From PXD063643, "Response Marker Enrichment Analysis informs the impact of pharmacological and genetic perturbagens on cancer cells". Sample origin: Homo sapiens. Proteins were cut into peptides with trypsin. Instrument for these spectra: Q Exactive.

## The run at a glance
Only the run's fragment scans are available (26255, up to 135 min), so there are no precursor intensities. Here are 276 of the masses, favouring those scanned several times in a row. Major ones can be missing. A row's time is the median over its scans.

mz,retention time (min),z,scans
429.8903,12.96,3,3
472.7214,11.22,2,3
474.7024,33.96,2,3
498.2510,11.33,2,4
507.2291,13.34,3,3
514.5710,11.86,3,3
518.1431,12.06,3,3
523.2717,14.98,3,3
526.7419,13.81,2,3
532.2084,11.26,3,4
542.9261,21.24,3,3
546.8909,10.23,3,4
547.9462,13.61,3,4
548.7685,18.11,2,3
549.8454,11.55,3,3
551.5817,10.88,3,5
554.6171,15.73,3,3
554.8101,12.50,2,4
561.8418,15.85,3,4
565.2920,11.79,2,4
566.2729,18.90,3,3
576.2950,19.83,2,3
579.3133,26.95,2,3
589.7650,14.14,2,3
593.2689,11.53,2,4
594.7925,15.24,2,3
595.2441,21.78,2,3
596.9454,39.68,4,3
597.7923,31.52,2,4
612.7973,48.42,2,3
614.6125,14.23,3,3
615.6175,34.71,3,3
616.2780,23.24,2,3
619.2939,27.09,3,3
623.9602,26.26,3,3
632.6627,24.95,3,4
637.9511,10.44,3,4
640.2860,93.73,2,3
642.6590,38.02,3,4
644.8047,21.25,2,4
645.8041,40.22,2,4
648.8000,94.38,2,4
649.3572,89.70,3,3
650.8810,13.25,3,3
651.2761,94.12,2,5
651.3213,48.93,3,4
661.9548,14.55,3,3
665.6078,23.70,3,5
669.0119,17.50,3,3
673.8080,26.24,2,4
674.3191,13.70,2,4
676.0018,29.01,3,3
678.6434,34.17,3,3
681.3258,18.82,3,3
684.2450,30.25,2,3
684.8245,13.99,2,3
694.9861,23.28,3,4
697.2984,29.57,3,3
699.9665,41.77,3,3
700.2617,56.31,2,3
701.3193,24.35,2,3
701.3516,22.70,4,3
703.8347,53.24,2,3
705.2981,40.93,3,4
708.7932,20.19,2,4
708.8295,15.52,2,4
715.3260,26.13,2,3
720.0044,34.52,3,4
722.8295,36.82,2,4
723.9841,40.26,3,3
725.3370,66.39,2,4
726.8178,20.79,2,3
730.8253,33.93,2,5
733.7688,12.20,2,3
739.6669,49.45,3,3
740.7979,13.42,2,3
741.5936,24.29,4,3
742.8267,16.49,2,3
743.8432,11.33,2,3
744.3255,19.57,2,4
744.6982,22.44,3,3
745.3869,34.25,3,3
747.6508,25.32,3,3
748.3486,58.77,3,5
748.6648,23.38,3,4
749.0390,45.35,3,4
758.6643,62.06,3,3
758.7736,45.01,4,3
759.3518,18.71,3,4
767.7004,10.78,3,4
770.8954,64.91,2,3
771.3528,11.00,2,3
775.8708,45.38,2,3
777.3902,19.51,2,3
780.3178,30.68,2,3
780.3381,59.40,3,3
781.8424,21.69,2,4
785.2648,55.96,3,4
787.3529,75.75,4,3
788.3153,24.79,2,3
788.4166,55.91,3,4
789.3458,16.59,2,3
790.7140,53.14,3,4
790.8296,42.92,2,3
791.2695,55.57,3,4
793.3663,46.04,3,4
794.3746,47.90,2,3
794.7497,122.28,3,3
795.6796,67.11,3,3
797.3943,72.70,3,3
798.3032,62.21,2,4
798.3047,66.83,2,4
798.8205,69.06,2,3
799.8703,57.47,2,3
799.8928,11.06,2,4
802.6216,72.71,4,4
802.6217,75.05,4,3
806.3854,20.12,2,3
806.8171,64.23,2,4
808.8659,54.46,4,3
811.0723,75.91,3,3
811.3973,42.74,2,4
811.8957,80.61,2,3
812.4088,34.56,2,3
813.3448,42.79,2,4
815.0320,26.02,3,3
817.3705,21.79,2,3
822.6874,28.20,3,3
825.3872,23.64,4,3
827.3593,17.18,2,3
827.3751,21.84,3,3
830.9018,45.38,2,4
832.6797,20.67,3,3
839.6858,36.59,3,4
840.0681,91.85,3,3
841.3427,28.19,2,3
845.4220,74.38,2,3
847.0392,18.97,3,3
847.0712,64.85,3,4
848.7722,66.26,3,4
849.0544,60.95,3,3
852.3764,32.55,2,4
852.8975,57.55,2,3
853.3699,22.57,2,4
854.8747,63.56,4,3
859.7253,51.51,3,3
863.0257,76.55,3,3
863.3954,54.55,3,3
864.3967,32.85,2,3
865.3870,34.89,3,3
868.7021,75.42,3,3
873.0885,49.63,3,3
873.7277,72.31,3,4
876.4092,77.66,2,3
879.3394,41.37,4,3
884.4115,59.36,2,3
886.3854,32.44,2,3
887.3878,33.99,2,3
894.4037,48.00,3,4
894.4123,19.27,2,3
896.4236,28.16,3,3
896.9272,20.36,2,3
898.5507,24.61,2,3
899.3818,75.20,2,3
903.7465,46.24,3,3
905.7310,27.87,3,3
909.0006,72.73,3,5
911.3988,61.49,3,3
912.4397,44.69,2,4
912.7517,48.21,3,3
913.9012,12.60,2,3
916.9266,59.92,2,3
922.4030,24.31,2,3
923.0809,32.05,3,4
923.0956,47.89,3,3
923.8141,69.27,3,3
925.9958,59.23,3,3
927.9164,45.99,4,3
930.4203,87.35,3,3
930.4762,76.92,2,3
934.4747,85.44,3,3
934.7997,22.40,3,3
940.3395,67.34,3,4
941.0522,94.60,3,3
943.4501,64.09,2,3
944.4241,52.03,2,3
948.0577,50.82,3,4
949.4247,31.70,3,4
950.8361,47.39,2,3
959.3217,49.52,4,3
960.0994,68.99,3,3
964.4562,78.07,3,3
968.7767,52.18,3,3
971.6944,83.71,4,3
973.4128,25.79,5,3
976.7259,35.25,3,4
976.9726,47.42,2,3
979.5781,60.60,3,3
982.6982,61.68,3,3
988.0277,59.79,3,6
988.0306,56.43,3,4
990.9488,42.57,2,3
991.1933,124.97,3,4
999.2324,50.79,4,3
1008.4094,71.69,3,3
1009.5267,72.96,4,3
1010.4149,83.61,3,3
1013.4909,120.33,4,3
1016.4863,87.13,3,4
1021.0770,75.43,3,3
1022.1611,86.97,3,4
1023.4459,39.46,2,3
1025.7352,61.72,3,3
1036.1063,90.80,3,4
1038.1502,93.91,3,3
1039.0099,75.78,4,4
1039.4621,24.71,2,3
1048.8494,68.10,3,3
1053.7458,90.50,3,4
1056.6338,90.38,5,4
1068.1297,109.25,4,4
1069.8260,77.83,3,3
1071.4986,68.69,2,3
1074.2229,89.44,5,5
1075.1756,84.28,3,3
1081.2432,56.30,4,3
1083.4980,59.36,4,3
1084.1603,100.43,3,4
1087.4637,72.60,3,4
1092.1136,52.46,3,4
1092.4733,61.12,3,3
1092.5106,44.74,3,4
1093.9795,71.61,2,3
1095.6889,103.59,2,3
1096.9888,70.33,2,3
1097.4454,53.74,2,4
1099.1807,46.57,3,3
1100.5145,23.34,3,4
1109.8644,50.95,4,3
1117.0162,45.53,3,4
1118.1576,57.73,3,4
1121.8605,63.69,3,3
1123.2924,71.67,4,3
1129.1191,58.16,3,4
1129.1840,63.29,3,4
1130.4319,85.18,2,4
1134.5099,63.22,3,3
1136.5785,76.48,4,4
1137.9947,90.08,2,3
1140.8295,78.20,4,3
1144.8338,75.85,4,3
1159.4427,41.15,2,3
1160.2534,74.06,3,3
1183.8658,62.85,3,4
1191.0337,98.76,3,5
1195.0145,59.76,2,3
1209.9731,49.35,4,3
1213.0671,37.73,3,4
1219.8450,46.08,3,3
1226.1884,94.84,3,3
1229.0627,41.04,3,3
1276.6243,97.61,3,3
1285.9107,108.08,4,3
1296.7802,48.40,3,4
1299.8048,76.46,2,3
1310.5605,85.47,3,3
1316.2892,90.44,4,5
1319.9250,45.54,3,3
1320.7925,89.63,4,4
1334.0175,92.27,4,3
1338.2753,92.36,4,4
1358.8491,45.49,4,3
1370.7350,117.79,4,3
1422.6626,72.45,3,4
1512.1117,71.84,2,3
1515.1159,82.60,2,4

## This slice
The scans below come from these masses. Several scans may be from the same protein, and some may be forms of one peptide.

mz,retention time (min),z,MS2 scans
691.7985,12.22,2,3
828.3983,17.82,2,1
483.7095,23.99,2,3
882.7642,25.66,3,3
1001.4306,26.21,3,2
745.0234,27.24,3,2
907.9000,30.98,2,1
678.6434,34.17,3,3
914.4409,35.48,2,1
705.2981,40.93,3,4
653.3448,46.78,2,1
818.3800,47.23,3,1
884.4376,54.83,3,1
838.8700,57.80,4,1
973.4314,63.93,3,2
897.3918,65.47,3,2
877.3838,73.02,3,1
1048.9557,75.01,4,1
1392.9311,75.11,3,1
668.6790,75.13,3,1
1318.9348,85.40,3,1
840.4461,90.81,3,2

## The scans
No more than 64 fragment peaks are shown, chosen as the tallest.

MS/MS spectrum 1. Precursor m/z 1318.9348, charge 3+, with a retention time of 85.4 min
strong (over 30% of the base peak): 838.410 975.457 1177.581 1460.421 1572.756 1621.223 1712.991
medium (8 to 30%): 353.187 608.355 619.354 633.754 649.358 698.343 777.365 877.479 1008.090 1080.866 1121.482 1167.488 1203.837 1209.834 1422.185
Peak assignments: 1572.756 (y28(2+)); 975.457 (y9); 1621.223 (y29(2+)); 877.479 (y9-98); 649.358 (y13-98(2+)); 608.355 (y6-98); 698.343 (y13(2+)); 777.365 (y15(2+)); 353.187 (b3)
Peptide candidates:
  (-17.03)-QIQPS(+79.97)PPWSYDQSYQYLGSIASPSVHPATPIS(+79.97)PGR [25%]
  (-17.03)-QIQPSPPWSYDQSYQYLGSIAS(+79.97)PSVHPATPIS(+79.97)PGR [10%]
  (-17.03)-QIQPSPPWS(+79.97)YDQSYQYLGSIASPSVHPATPIS(+79.97)PGR [5%]
Source protein: Runt-related transcription factor 1 (RUNX1, Q01196), if the peptide is right

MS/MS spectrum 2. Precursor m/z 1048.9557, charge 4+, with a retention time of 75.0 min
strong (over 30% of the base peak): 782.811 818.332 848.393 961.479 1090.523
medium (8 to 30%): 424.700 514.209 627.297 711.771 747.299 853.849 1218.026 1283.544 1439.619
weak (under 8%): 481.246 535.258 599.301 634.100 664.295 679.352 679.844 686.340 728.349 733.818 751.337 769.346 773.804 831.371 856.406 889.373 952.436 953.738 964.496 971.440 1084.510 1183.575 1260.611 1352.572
Peak assignments: 848.393 (y7); 1090.523 (y9); 961.479 (y8); 424.700 (y7(2+)); 1218.026 (b21(2+)); 627.297 (b6); 514.209 (b5); 751.337 (y6); 971.440 (b9); 1084.510 (b10); 481.246 (y8(2+)); 1183.575 (b11); 1260.611 (y11); 679.352 (y12(2+)); 664.295 (y5); 728.349 (b7); 831.371 (y7-17); 599.301 (a6); 856.406 (b8)
Peptide candidates:
  DPSVDITQDLVDESEEERFDDM(+15.99)SS(+79.97)PGLELPSC(+57.02)ELSR [65%]
  DPSVDITQDLVDESEEERFDDM(+15.99)S(+79.97)SPGLELPSC(+57.02)ELSR [15%]
  DPSVDITQDLVDES(+79.97)EEERFDDM(+15.99)SSPGLELPSC(+57.02)ELSR [10%]
Source protein: Serine/threonine-protein phosphatase 4 regulatory subunit 3A (PPP4R3A, Q6IN85)

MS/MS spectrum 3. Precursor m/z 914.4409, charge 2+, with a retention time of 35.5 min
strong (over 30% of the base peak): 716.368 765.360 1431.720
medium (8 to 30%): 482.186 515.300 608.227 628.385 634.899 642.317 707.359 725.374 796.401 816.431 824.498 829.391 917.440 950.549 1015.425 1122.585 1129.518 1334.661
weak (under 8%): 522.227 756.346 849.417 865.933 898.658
Peak assignments: 765.360 (b7); 1334.661 (y10); 1122.585 (b10)
Peptide candidates:
  AGHDIRDMLLSC(+57.02)HFR [60%]
Source protein: Acid-sensing ion channel 1 (ASIC1, P78348), if the peptide is right

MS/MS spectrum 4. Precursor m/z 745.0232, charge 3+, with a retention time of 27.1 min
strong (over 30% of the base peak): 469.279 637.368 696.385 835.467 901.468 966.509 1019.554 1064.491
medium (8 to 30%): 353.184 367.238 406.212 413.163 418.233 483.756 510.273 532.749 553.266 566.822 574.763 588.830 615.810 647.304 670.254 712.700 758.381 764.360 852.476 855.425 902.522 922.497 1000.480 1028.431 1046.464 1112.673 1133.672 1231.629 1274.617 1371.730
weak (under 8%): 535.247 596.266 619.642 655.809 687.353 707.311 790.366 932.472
Peak assignments: 1019.554 (y10); 469.279 (y4); 637.368 (y6); 835.467 (y8); 418.233 (y8(2+)); 353.184 (PAPS internal); 510.273 (y10(2+)); 1000.480 (y21-17(2+)); 1371.730 (y14); 764.360 (b9-98); 922.497 (y9); 596.266 (b7-98)
Peptide candidates:
  ESAAPAS(+79.97)PAPSPAPSPTPAPPQK [60%]
  ES(+79.97)AAPASPAPSPAPSPTPAPPQK [15%]
  ESAAPASPAPS(+79.97)PAPSPTPAPPQK [10%]
Source protein: MAP7 domain-containing protein 1 (MAP7D1, Q3KQU3)

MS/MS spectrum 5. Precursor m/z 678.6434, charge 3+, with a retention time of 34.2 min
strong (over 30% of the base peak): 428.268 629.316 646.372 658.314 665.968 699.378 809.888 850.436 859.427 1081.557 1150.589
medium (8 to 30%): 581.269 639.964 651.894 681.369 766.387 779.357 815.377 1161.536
Peak assignments: 699.378 (y7); 428.268 (y4); 1150.589 (y12-98); 859.427 (y17-98(2+)); 1161.536 (y11); 581.269 (y11(2+)); 766.387 (y15-98(2+)); 681.369 (y7-18); 815.377 (y15(2+))
Peptide candidates:
  AM(+15.99)VSPFHSPPST(+79.97)PSSPGVR [45%]
  AM(+15.99)VSPFHSPPS(+79.97)TPSSPGVR [20%]
  AM(+15.99)VSPFHS(+79.97)PPSTPSSPGVR [15%]
  AM(+15.99)VSPFHSPPSTPSS(+79.97)PGVR [10%]
Source protein: CapZ-interacting protein (RCSD1, Q6JBY9)

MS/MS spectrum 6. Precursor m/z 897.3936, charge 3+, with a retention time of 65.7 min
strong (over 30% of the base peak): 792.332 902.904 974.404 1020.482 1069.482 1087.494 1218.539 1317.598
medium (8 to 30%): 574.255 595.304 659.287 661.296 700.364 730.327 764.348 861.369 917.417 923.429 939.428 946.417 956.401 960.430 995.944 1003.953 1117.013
Peak assignments: 1218.539 (b10); 1020.482 (y9); 1087.494 (b9); 1069.482 (b9-18); 974.404 (b8); 1317.598 (b11); 1117.013 (b20-98(2+)); 956.401 (b8-18); 923.429 (y8); 661.296 (PPEEHA internal); 574.255 (b5-18)
Peptide candidates:
  EDLAYMNHIMVSVS(+79.97)PPEEHAMPI [80%]
  EDLAYMNHIMVS(+79.97)VSPPEEHAMPI [10%]
Source protein: Transcription factor ETV6 (ETV6, P41212)

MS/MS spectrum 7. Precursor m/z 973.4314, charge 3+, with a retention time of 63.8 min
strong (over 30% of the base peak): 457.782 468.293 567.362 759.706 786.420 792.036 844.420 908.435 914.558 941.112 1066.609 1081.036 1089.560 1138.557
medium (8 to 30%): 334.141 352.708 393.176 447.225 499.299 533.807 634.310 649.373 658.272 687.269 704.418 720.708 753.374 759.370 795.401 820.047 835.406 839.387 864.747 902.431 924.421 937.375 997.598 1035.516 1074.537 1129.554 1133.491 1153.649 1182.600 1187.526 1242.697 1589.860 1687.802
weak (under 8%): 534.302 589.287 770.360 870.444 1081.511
Peak assignments: 468.293 (y4); 914.558 (y8); 1138.557 (y21-98(2+)); 844.420 (y15(2+)); 457.782 (y8(2+)); 567.362 (y5); 1687.802 (y15); 447.225 (b4-98); 1133.491 (b10-98); 704.418 (y6); 352.708 (y6(2+)); 687.269 (PPES(+79.97)PV internal); 1589.860 (y15-98); 1187.526 (y21(2+)); 499.299 (y9-98(2+)); 1242.697 (y12-98); 1182.600 (y10); 997.598 (y9-98); 835.406 (y15-18(2+)); 937.375 (b8-98); 770.360 (b7-98)
Peptide candidates:
  ISYT(+79.97)PPES(+79.97)PVPSYASST(+79.97)PLHVPVPR [55%]
  IS(+79.97)YTPPES(+79.97)PVPSYASST(+79.97)PLHVPVPR [30%]
Source protein: Transcription factor ETV6 (ETV6, P41212)

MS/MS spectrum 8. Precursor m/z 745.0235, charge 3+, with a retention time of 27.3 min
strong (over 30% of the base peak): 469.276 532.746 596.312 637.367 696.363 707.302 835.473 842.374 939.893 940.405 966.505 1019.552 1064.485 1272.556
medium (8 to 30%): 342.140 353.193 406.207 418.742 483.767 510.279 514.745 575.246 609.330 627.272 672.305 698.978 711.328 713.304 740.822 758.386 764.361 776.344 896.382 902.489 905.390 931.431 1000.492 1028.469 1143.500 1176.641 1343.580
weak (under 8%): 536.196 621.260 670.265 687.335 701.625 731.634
Peak assignments: 1019.552 (y10); 469.276 (y4); 835.473 (y8); 637.367 (y6); 711.328 (b8); 510.279 (y10(2+)); 764.361 (b9-18)
Peptide candidates:
  ESAAPASPAPS(+79.97)PAPSPTPAPPQK [45%]
  ESAAPAS(+79.97)PAPSPAPSPTPAPPQK [10%]
Source protein: MAP7 domain-containing protein 1 (MAP7D1, Q3KQU3), if the peptide is right

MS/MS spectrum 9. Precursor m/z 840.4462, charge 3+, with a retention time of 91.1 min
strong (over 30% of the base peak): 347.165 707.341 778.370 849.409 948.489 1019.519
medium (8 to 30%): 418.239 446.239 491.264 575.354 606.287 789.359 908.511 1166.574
Peak assignments: 347.165 (b3); 849.409 (y8); 948.489 (y9); 707.341 (y6); 778.370 (y7); 1019.519 (y10); 446.239 (b4); 606.287 (y5); 1166.574 (y11); 491.264 (y4)
Peptide candidates:
  AQFVPLPVSVSVEFAVAATDC(+57.02)IAK [90%]
Source protein: Alpha-2-HS-glycoprotein (AHSG, P12763, Bos taurus), a common contaminant

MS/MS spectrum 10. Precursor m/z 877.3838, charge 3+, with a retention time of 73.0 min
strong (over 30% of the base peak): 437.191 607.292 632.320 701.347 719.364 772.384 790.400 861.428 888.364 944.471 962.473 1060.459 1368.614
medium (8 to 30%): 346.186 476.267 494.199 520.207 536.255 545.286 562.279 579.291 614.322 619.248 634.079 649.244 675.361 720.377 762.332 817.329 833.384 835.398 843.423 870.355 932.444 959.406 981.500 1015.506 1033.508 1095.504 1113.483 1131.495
Peak assignments: 719.364 (y7-98); 888.364 (y8); 790.400 (y8-98); 1060.459 (y10); 607.292 (b5); 437.191 (b3); 962.473 (y10-98); 861.428 (y9-98); 1368.614 (b11); 632.320 (y6-98); 817.329 (y7); 720.377 (b6); 1033.508 (y11-98); 536.255 (b4); 1131.495 (y11); 545.286 (y5-98); 959.406 (y9); 1113.483 (y11-18); 835.398 (b7); 476.267 (y4); 520.207 (DFEQ internal); 870.355 (y8-18)
Peptide candidates:
  LC(+57.02)YVALDFEQEMATAASSS(+79.97)SLEK [55%]
  LC(+57.02)YVALDFEQEMATAASS(+79.97)SSLEK [25%]
  LC(+57.02)YVALDFEQEMATAASSSS(+79.97)LEK [10%]
Source protein: Actin, cytoplasmic 1 (ACTB, P60709) (or a close relative)

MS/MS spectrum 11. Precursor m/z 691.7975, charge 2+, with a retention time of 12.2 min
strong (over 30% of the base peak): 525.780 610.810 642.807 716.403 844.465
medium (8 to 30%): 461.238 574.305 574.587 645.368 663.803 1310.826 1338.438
Peak assignments: 642.807 (prec-98(2+)); 525.780 (y10-98(2+)); 844.465 (y8); 716.403 (y7); 645.368 (y6); 461.238 (y4)
Peptide candidates:
  SM(+15.99)S(+79.97)HQAAIASQR [80%]
  S(+79.97)M(+15.99)SHQAAIASQR [10%]
Source protein: Vacuolar protein sorting-associated protein 26B (VPS26B, Q4G0F5)

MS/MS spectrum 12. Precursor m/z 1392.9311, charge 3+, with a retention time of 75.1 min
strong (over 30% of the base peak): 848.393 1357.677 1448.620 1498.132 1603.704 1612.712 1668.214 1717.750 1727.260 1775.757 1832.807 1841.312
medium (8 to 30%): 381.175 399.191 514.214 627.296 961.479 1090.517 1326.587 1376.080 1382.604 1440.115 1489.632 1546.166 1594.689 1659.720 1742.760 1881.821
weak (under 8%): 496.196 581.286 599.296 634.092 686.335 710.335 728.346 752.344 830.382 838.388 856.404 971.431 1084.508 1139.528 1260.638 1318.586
Peak assignments: 1357.677 (y12); 1775.757 (y30(2+)); 1603.704 (y27(2+)); 848.393 (y7); 1448.620 (y25-98(2+)); 1498.132 (y26-98(2+)); 1440.115 (y24(2+)); 961.479 (y8); 514.214 (b5); 627.296 (b6); 1090.517 (y9); 381.175 (b4-18); 1742.760 (y15); 399.191 (b4); 1326.587 (y23-98(2+)); 1594.689 (y14-17); 728.346 (b7); 1084.508 (b10); 496.196 (b5-18); 1260.638 (y11); 856.404 (b8); 838.388 (b8-18); 971.431 (b9); 830.382 (y7-18); 710.335 (b7-18)
Peptide candidates:
  DPSVDITQDLVDESEEERFDDMSS(+79.97)PGLELPSC(+57.02)ELSR [75%]
  DPSVDITQDLVDESEEERFDDMS(+79.97)SPGLELPSC(+57.02)ELSR [10%]
Source protein: Serine/threonine-protein phosphatase 4 regulatory subunit 3A (PPP4R3A, Q6IN85)

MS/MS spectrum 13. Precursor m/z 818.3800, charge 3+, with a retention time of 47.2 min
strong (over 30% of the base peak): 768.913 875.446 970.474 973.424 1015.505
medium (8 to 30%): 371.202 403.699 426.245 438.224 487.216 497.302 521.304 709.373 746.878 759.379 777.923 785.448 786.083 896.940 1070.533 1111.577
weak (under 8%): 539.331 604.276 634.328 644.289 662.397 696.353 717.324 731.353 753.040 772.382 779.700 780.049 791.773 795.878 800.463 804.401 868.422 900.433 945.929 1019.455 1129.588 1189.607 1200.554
Peak assignments: 875.446 (y8-98); 970.474 (y20-98(2+)); 973.424 (y8); 896.940 (y19-98(2+)); 1070.533 (y22-98(2+)); 709.373 (y6); 438.224 (y8-98(2+)); 746.878 (y15-98(2+)); 487.216 (y8(2+)); 1019.455 (y20(2+)); 945.929 (y19(2+)); 1189.607 (y12-98); 1200.554 (y11); 868.422 (y18-98(2+)); 804.401 (y16-98(2+)); 795.878 (y15(2+)); 644.289 (y12(2+))
Peptide candidates:
  QSSIFGGADVGFSGGIPS(+79.97)PDKGHR [90%]
Source protein: UV radiation resistance-associated gene protein (UVRAG, Q9P2Y5)

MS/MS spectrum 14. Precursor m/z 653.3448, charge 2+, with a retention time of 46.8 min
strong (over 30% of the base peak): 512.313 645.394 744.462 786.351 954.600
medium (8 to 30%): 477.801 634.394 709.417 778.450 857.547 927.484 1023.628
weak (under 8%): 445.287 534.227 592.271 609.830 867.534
Peak assignments: 744.462 (y7); 954.600 (y9); 512.313 (y10-98(2+)); 645.394 (y6); 857.547 (y8); 1023.628 (y10-98); 477.801 (y9(2+)); 609.830 (y11(2+))
Peptide candidates:
  SPS(+79.97)PLVSLQAVK [98%]
Source protein: BLOC-2 complex member HPS5 (HPS5, Q9UPZ3)

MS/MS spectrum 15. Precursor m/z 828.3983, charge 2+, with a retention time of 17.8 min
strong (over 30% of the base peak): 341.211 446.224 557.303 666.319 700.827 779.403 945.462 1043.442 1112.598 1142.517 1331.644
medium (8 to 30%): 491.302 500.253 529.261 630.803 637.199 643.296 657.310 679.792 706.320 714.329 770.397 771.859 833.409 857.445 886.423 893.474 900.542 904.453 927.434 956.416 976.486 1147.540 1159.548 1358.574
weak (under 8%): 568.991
Peak assignments: 779.403 (prec-98(2+)); 1331.644 (y13-98); 1043.442 (y9); 446.224 (y4); 945.462 (y9-98); 666.319 (y13-98(2+)); 1112.598 (b11-98); 1142.517 (y10); 630.803 (y12-98(2+)); 1358.574 (y12); 956.416 (y8); 771.859 (y14(2+)); 1159.548 (y11-98); 529.261 (y5-98); 679.792 (y12(2+)); 706.320 (y13-18(2+)); 643.296 (y6-98)
Peptide candidates:
  ILATDVSSKNT(+79.97)PDSK [95%]
Source protein: Centromere protein C (CENPC, Q03188)

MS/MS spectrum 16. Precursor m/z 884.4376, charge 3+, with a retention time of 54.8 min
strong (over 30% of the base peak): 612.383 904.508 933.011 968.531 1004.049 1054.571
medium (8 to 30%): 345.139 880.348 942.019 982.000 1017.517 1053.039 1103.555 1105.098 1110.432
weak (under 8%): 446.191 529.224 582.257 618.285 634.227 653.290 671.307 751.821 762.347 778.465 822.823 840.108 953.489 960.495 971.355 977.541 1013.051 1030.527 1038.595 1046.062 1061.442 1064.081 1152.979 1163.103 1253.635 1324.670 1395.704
Peak assignments: 933.011 (y17-98(2+)); 968.531 (y18-98(2+)); 1004.049 (y19-98(2+)); 1054.571 (y20-98(2+)); 612.383 (y6); 904.508 (y16-98(2+)); 1017.517 (y18(2+)); 1105.098 (y21-98(2+)); 982.000 (y17(2+)); 1053.039 (y19(2+)); 1103.555 (b12); 345.139 (b4); 953.489 (y16(2+)); 778.465 (y8-98); 762.347 (y7-17); 529.224 (b6-18); 446.191 (b5); 671.307 (b8-18)
Peptide candidates:
  TGADTTAAGPLFQQRPYPS(+79.97)PGAVLR [90%]
Source protein: Polyglutamine-binding protein 1 (PQBP1, O60828)

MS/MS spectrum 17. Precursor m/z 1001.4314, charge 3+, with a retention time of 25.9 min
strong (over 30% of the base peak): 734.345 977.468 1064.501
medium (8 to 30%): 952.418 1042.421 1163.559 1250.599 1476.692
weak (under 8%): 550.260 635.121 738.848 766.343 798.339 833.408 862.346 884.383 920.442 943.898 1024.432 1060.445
Peak assignments: 734.345 (y8); 1064.501 (y12); 977.468 (y11); 1476.692 (y16); 1250.599 (y14); 1042.421 (b10-18); 1163.559 (y13); 1060.445 (b10); 833.408 (y9); 550.260 (y6); 920.442 (y10); 738.848 (y16(2+))
Peptide candidates:
  EDKSPSEESAPTTS(+79.97)PESVSGSVPSSGSSGR [55%]
  EDKSPSEESAPT(+79.97)TSPESVSGSVPSSGSSGR [15%]
  EDKS(+79.97)PSEESAPTTSPESVSGSVPSSGSSGR [5%]
  EDKSPSEESAPTT(+79.97)SPESVSGSVPSSGSSGR [5%]
Source protein: UV excision repair protein RAD23 homolog A (RAD23A, P54725)

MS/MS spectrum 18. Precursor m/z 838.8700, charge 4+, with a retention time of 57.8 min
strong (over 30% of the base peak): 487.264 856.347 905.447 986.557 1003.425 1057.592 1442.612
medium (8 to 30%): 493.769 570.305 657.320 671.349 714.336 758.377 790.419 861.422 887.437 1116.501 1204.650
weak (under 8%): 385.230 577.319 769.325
Peak assignments: 487.264 (y5); 856.347 (y8); 1003.425 (y9); 905.447 (y9-98); 758.377 (y8-98); 570.305 (y6-98); 1204.650 (b12); 1116.501 (y10); 671.349 (y7-98); 769.325 (y7)
Peptide candidates:
  TVAISDAAQLPHDYC(+57.02)TT(+79.97)PGGTLFSTT(+79.97)PGGTR [20%]
  TVAIS(+79.97)DAAQLPHDYC(+57.02)TTPGGTLFSTT(+79.97)PGGTR [10%]
  TVAISDAAQLPHDY(+79.97)C(+57.02)TTPGGTLFSTT(+79.97)PGGTR [10%]
  T(+79.97)VAISDAAQLPHDYC(+57.02)TTPGGTLFSTT(+79.97)PGGTR [10%]
Source protein: Eukaryotic translation initiation factor 4E-binding protein 2 (EIF4EBP2, Q13542), if the peptide is right

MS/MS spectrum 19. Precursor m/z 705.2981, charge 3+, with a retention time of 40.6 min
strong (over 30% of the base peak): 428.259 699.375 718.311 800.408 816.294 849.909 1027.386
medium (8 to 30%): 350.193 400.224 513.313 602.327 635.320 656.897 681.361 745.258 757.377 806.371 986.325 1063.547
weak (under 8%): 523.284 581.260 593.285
Peak assignments: 699.375 (y7); 428.259 (y4); 800.408 (y8); 350.193 (y7(2+)); 1063.547 (y11-98); 806.371 (y15-98(2+)); 681.361 (y7-18); 602.327 (y6); 581.260 (y11(2+))
Peptide candidates:
  AM(+15.99)VSPFHS(+79.97)PPS(+79.97)TPSSPGVR [30%]
  AM(+15.99)VSPFHS(+79.97)PPST(+79.97)PSSPGVR [20%]
  AM(+15.99)VS(+79.97)PFHSPPS(+79.97)TPSSPGVR [15%]
  AM(+15.99)VS(+79.97)PFHS(+79.97)PPSTPSSPGVR [10%]
Source protein: CapZ-interacting protein (RCSD1, Q6JBY9), if the peptide is right

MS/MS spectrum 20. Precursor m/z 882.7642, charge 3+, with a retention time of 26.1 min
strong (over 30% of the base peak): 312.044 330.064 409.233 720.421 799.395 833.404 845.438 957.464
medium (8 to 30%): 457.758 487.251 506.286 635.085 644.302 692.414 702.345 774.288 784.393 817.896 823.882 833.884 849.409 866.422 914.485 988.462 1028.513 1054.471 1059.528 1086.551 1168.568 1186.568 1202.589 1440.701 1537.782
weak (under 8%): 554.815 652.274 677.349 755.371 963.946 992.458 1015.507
Peak assignments: 720.421 (b7); 409.233 (y3); 506.286 (y4); 817.896 (y15-98(2+)); 1440.701 (y13-98); 1059.528 (y9); 1168.568 (y21(2+)); 866.422 (y16-98(2+)); 963.946 (y17(2+)); 554.815 (b11(2+))
Peptide candidates:
  RPGAQPLPPPPPSQS(+79.97)PEPTEPHPR [80%]
  RPGAQPLPPPPPS(+79.97)QSPEPTEPHPR [10%]
Source protein: Methyl-CpG-binding domain protein 1 (MBD1, Q9UIS9)

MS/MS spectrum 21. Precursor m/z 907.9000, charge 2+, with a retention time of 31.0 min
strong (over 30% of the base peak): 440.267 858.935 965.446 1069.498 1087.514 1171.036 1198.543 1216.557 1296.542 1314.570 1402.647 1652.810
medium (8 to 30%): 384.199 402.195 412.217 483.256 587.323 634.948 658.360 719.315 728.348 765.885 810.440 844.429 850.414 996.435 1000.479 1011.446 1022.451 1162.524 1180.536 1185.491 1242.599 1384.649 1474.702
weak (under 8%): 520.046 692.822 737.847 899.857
Peak assignments: 1216.557 (y12-98); 1296.542 (y12-18); 440.267 (y4); 1087.514 (y11-98); 1402.647 (y14-98); 1000.479 (y10-98); 844.429 (y8); 384.199 (FHV internal); 483.256 (b6-18); 1185.491 (y11); 587.323 (y5); 402.195 (b5); 658.360 (y6); 1011.446 (y9)
Peptide candidates:
  SGVASVESSS(+79.97)GEAFHVGK [60%]
  SGVASVESS(+79.97)SGEAFHVGK [25%]
  SGVASVES(+79.97)SSGEAFHVGK [10%]
Source protein: Alpha-2-HS-glycoprotein (AHSG, P12763, Bos taurus), a common contaminant

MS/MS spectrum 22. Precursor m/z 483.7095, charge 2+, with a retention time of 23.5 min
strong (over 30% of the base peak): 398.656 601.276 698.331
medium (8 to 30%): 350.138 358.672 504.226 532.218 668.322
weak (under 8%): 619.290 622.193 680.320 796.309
Peak assignments: 398.656 (y6(2+)); 601.276 (y5-98); 698.331 (y6-98); 504.226 (y4-98); 532.218 (b5); 796.309 (y6); 622.193 (PPS(+79.97)ME internal)
Peptide candidates:
  GLPPS(+79.97)MER [95%]
Source protein: RNA-binding motif protein, X chromosome (RBMX, P38159)

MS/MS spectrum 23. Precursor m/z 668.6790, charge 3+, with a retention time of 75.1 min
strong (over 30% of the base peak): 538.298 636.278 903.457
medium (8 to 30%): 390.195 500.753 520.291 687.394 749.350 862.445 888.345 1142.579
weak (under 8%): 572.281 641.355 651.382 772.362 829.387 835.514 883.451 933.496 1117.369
Peak assignments: 636.278 (y6); 538.298 (y6-98); 903.457 (b8); 1142.579 (b11); 862.445 (y8); 749.350 (y7); 835.514 (y9-98); 651.382 (y7-98); 933.496 (y9); 641.355 (b6)
Peptide candidates:
  LQANLTFDPAALLPGAS(+79.97)PK [90%]
Source protein: CapZ-interacting protein (RCSD1, Q6JBY9)

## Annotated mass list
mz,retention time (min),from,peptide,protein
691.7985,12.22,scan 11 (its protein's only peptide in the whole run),SM(+15.99)S(+79.97)HQAAIASQR (site uncertain),VPS26B (rests on one peptide)
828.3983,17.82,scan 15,ILATDVSSKNT(+79.97)PDSK,CENPC
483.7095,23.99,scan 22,GLPPS(+79.97)MER,RBMX
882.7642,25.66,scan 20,RPGAQPLPPPPPSQS(+79.97)PEPTEPHPR (site uncertain),MBD1
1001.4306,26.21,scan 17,EDKSPSEESAPTTS(+79.97)PESVSGSVPSSGSSGR (site uncertain),RAD23A
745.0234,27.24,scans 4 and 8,ESAAPAS(+79.97)PAPSPAPSPTPAPPQK (site uncertain),MAP7D1
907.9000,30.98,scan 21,SGVASVESSS(+79.97)GEAFHVGK (site uncertain),"AHSG of Bos taurus, a contaminant"
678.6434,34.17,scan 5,AM(+15.99)VSPFHSPPST(+79.97)PSSPGVR (site uncertain),RCSD1
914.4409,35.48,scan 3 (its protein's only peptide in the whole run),AGHDIRDMLLSC(+57.02)HFR (uncertain),"ASIC1, if the peptide is right (rests on one peptide)"
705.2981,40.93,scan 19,AM(+15.99)VSPFHS(+79.97)PPS(+79.97)TPSSPGVR (only a guess),"RCSD1, if the peptide is right"
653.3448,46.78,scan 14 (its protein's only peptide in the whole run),SPS(+79.97)PLVSLQAVK,HPS5 (rests on one peptide)
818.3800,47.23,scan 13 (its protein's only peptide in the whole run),QSSIFGGADVGFSGGIPS(+79.97)PDKGHR,UVRAG (rests on one peptide)
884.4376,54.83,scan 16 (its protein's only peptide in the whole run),TGADTTAAGPLFQQRPYPS(+79.97)PGAVLR,PQBP1 (rests on one peptide)
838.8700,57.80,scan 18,TVAISDAAQLPHDYC(+57.02)TT(+79.97)PGGTLFSTT(+79.97)PGGTR (only a guess),"EIF4EBP2, if the peptide is right"
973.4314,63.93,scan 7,ISYT(+79.97)PPES(+79.97)PVPSYASST(+79.97)PLHVPVPR (site uncertain),ETV6
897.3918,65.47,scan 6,EDLAYMNHIMVSVS(+79.97)PPEEHAMPI (site uncertain),ETV6
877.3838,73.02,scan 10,LC(+57.02)YVALDFEQEMATAASSS(+79.97)SLEK (site uncertain),ACTB (or a close relative)
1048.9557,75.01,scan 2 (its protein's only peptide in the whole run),DPSVDITQDLVDESEEERFDDM(+15.99)SS(+79.97)PGLELPSC(+57.02)ELSR (site uncertain),PPP4R3A (rests on one peptide)
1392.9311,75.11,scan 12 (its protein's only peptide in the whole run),DPSVDITQDLVDESEEERFDDMSS(+79.97)PGLELPSC(+57.02)ELSR (site uncertain),PPP4R3A (rests on one peptide)
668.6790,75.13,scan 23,LQANLTFDPAALLPGAS(+79.97)PK,RCSD1
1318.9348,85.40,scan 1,(-17.03)-QIQPS(+79.97)PPWSYDQSYQYLGSIASPSVHPATPIS(+79.97)PGR (only a guess),"RUNX1, if the peptide is right"
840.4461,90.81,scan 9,AQFVPLPVSVSVEFAVAATDC(+57.02)IAK,"AHSG of Bos taurus, a contaminant"

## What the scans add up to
- Scans 5 and 23: 2 peptides of CapZ-interacting protein (RCSD1, Q6JBY9). These scans cover residues 89-107 and 113-131 of its 416 residues. Scan 19 may belong here too.
- Scans 6 and 7: 2 peptides of Transcription factor ETV6 (ETV6, P41212). These scans cover residues 15-39 and 310-332 of its 452 residues.
- Scans 9 and 21: 2 peptides of Alpha-2-HS-glycoprotein (AHSG, P12763, Bos taurus), a common contaminant. These scans cover residues 188-211 and 316-333 of its 359 residues.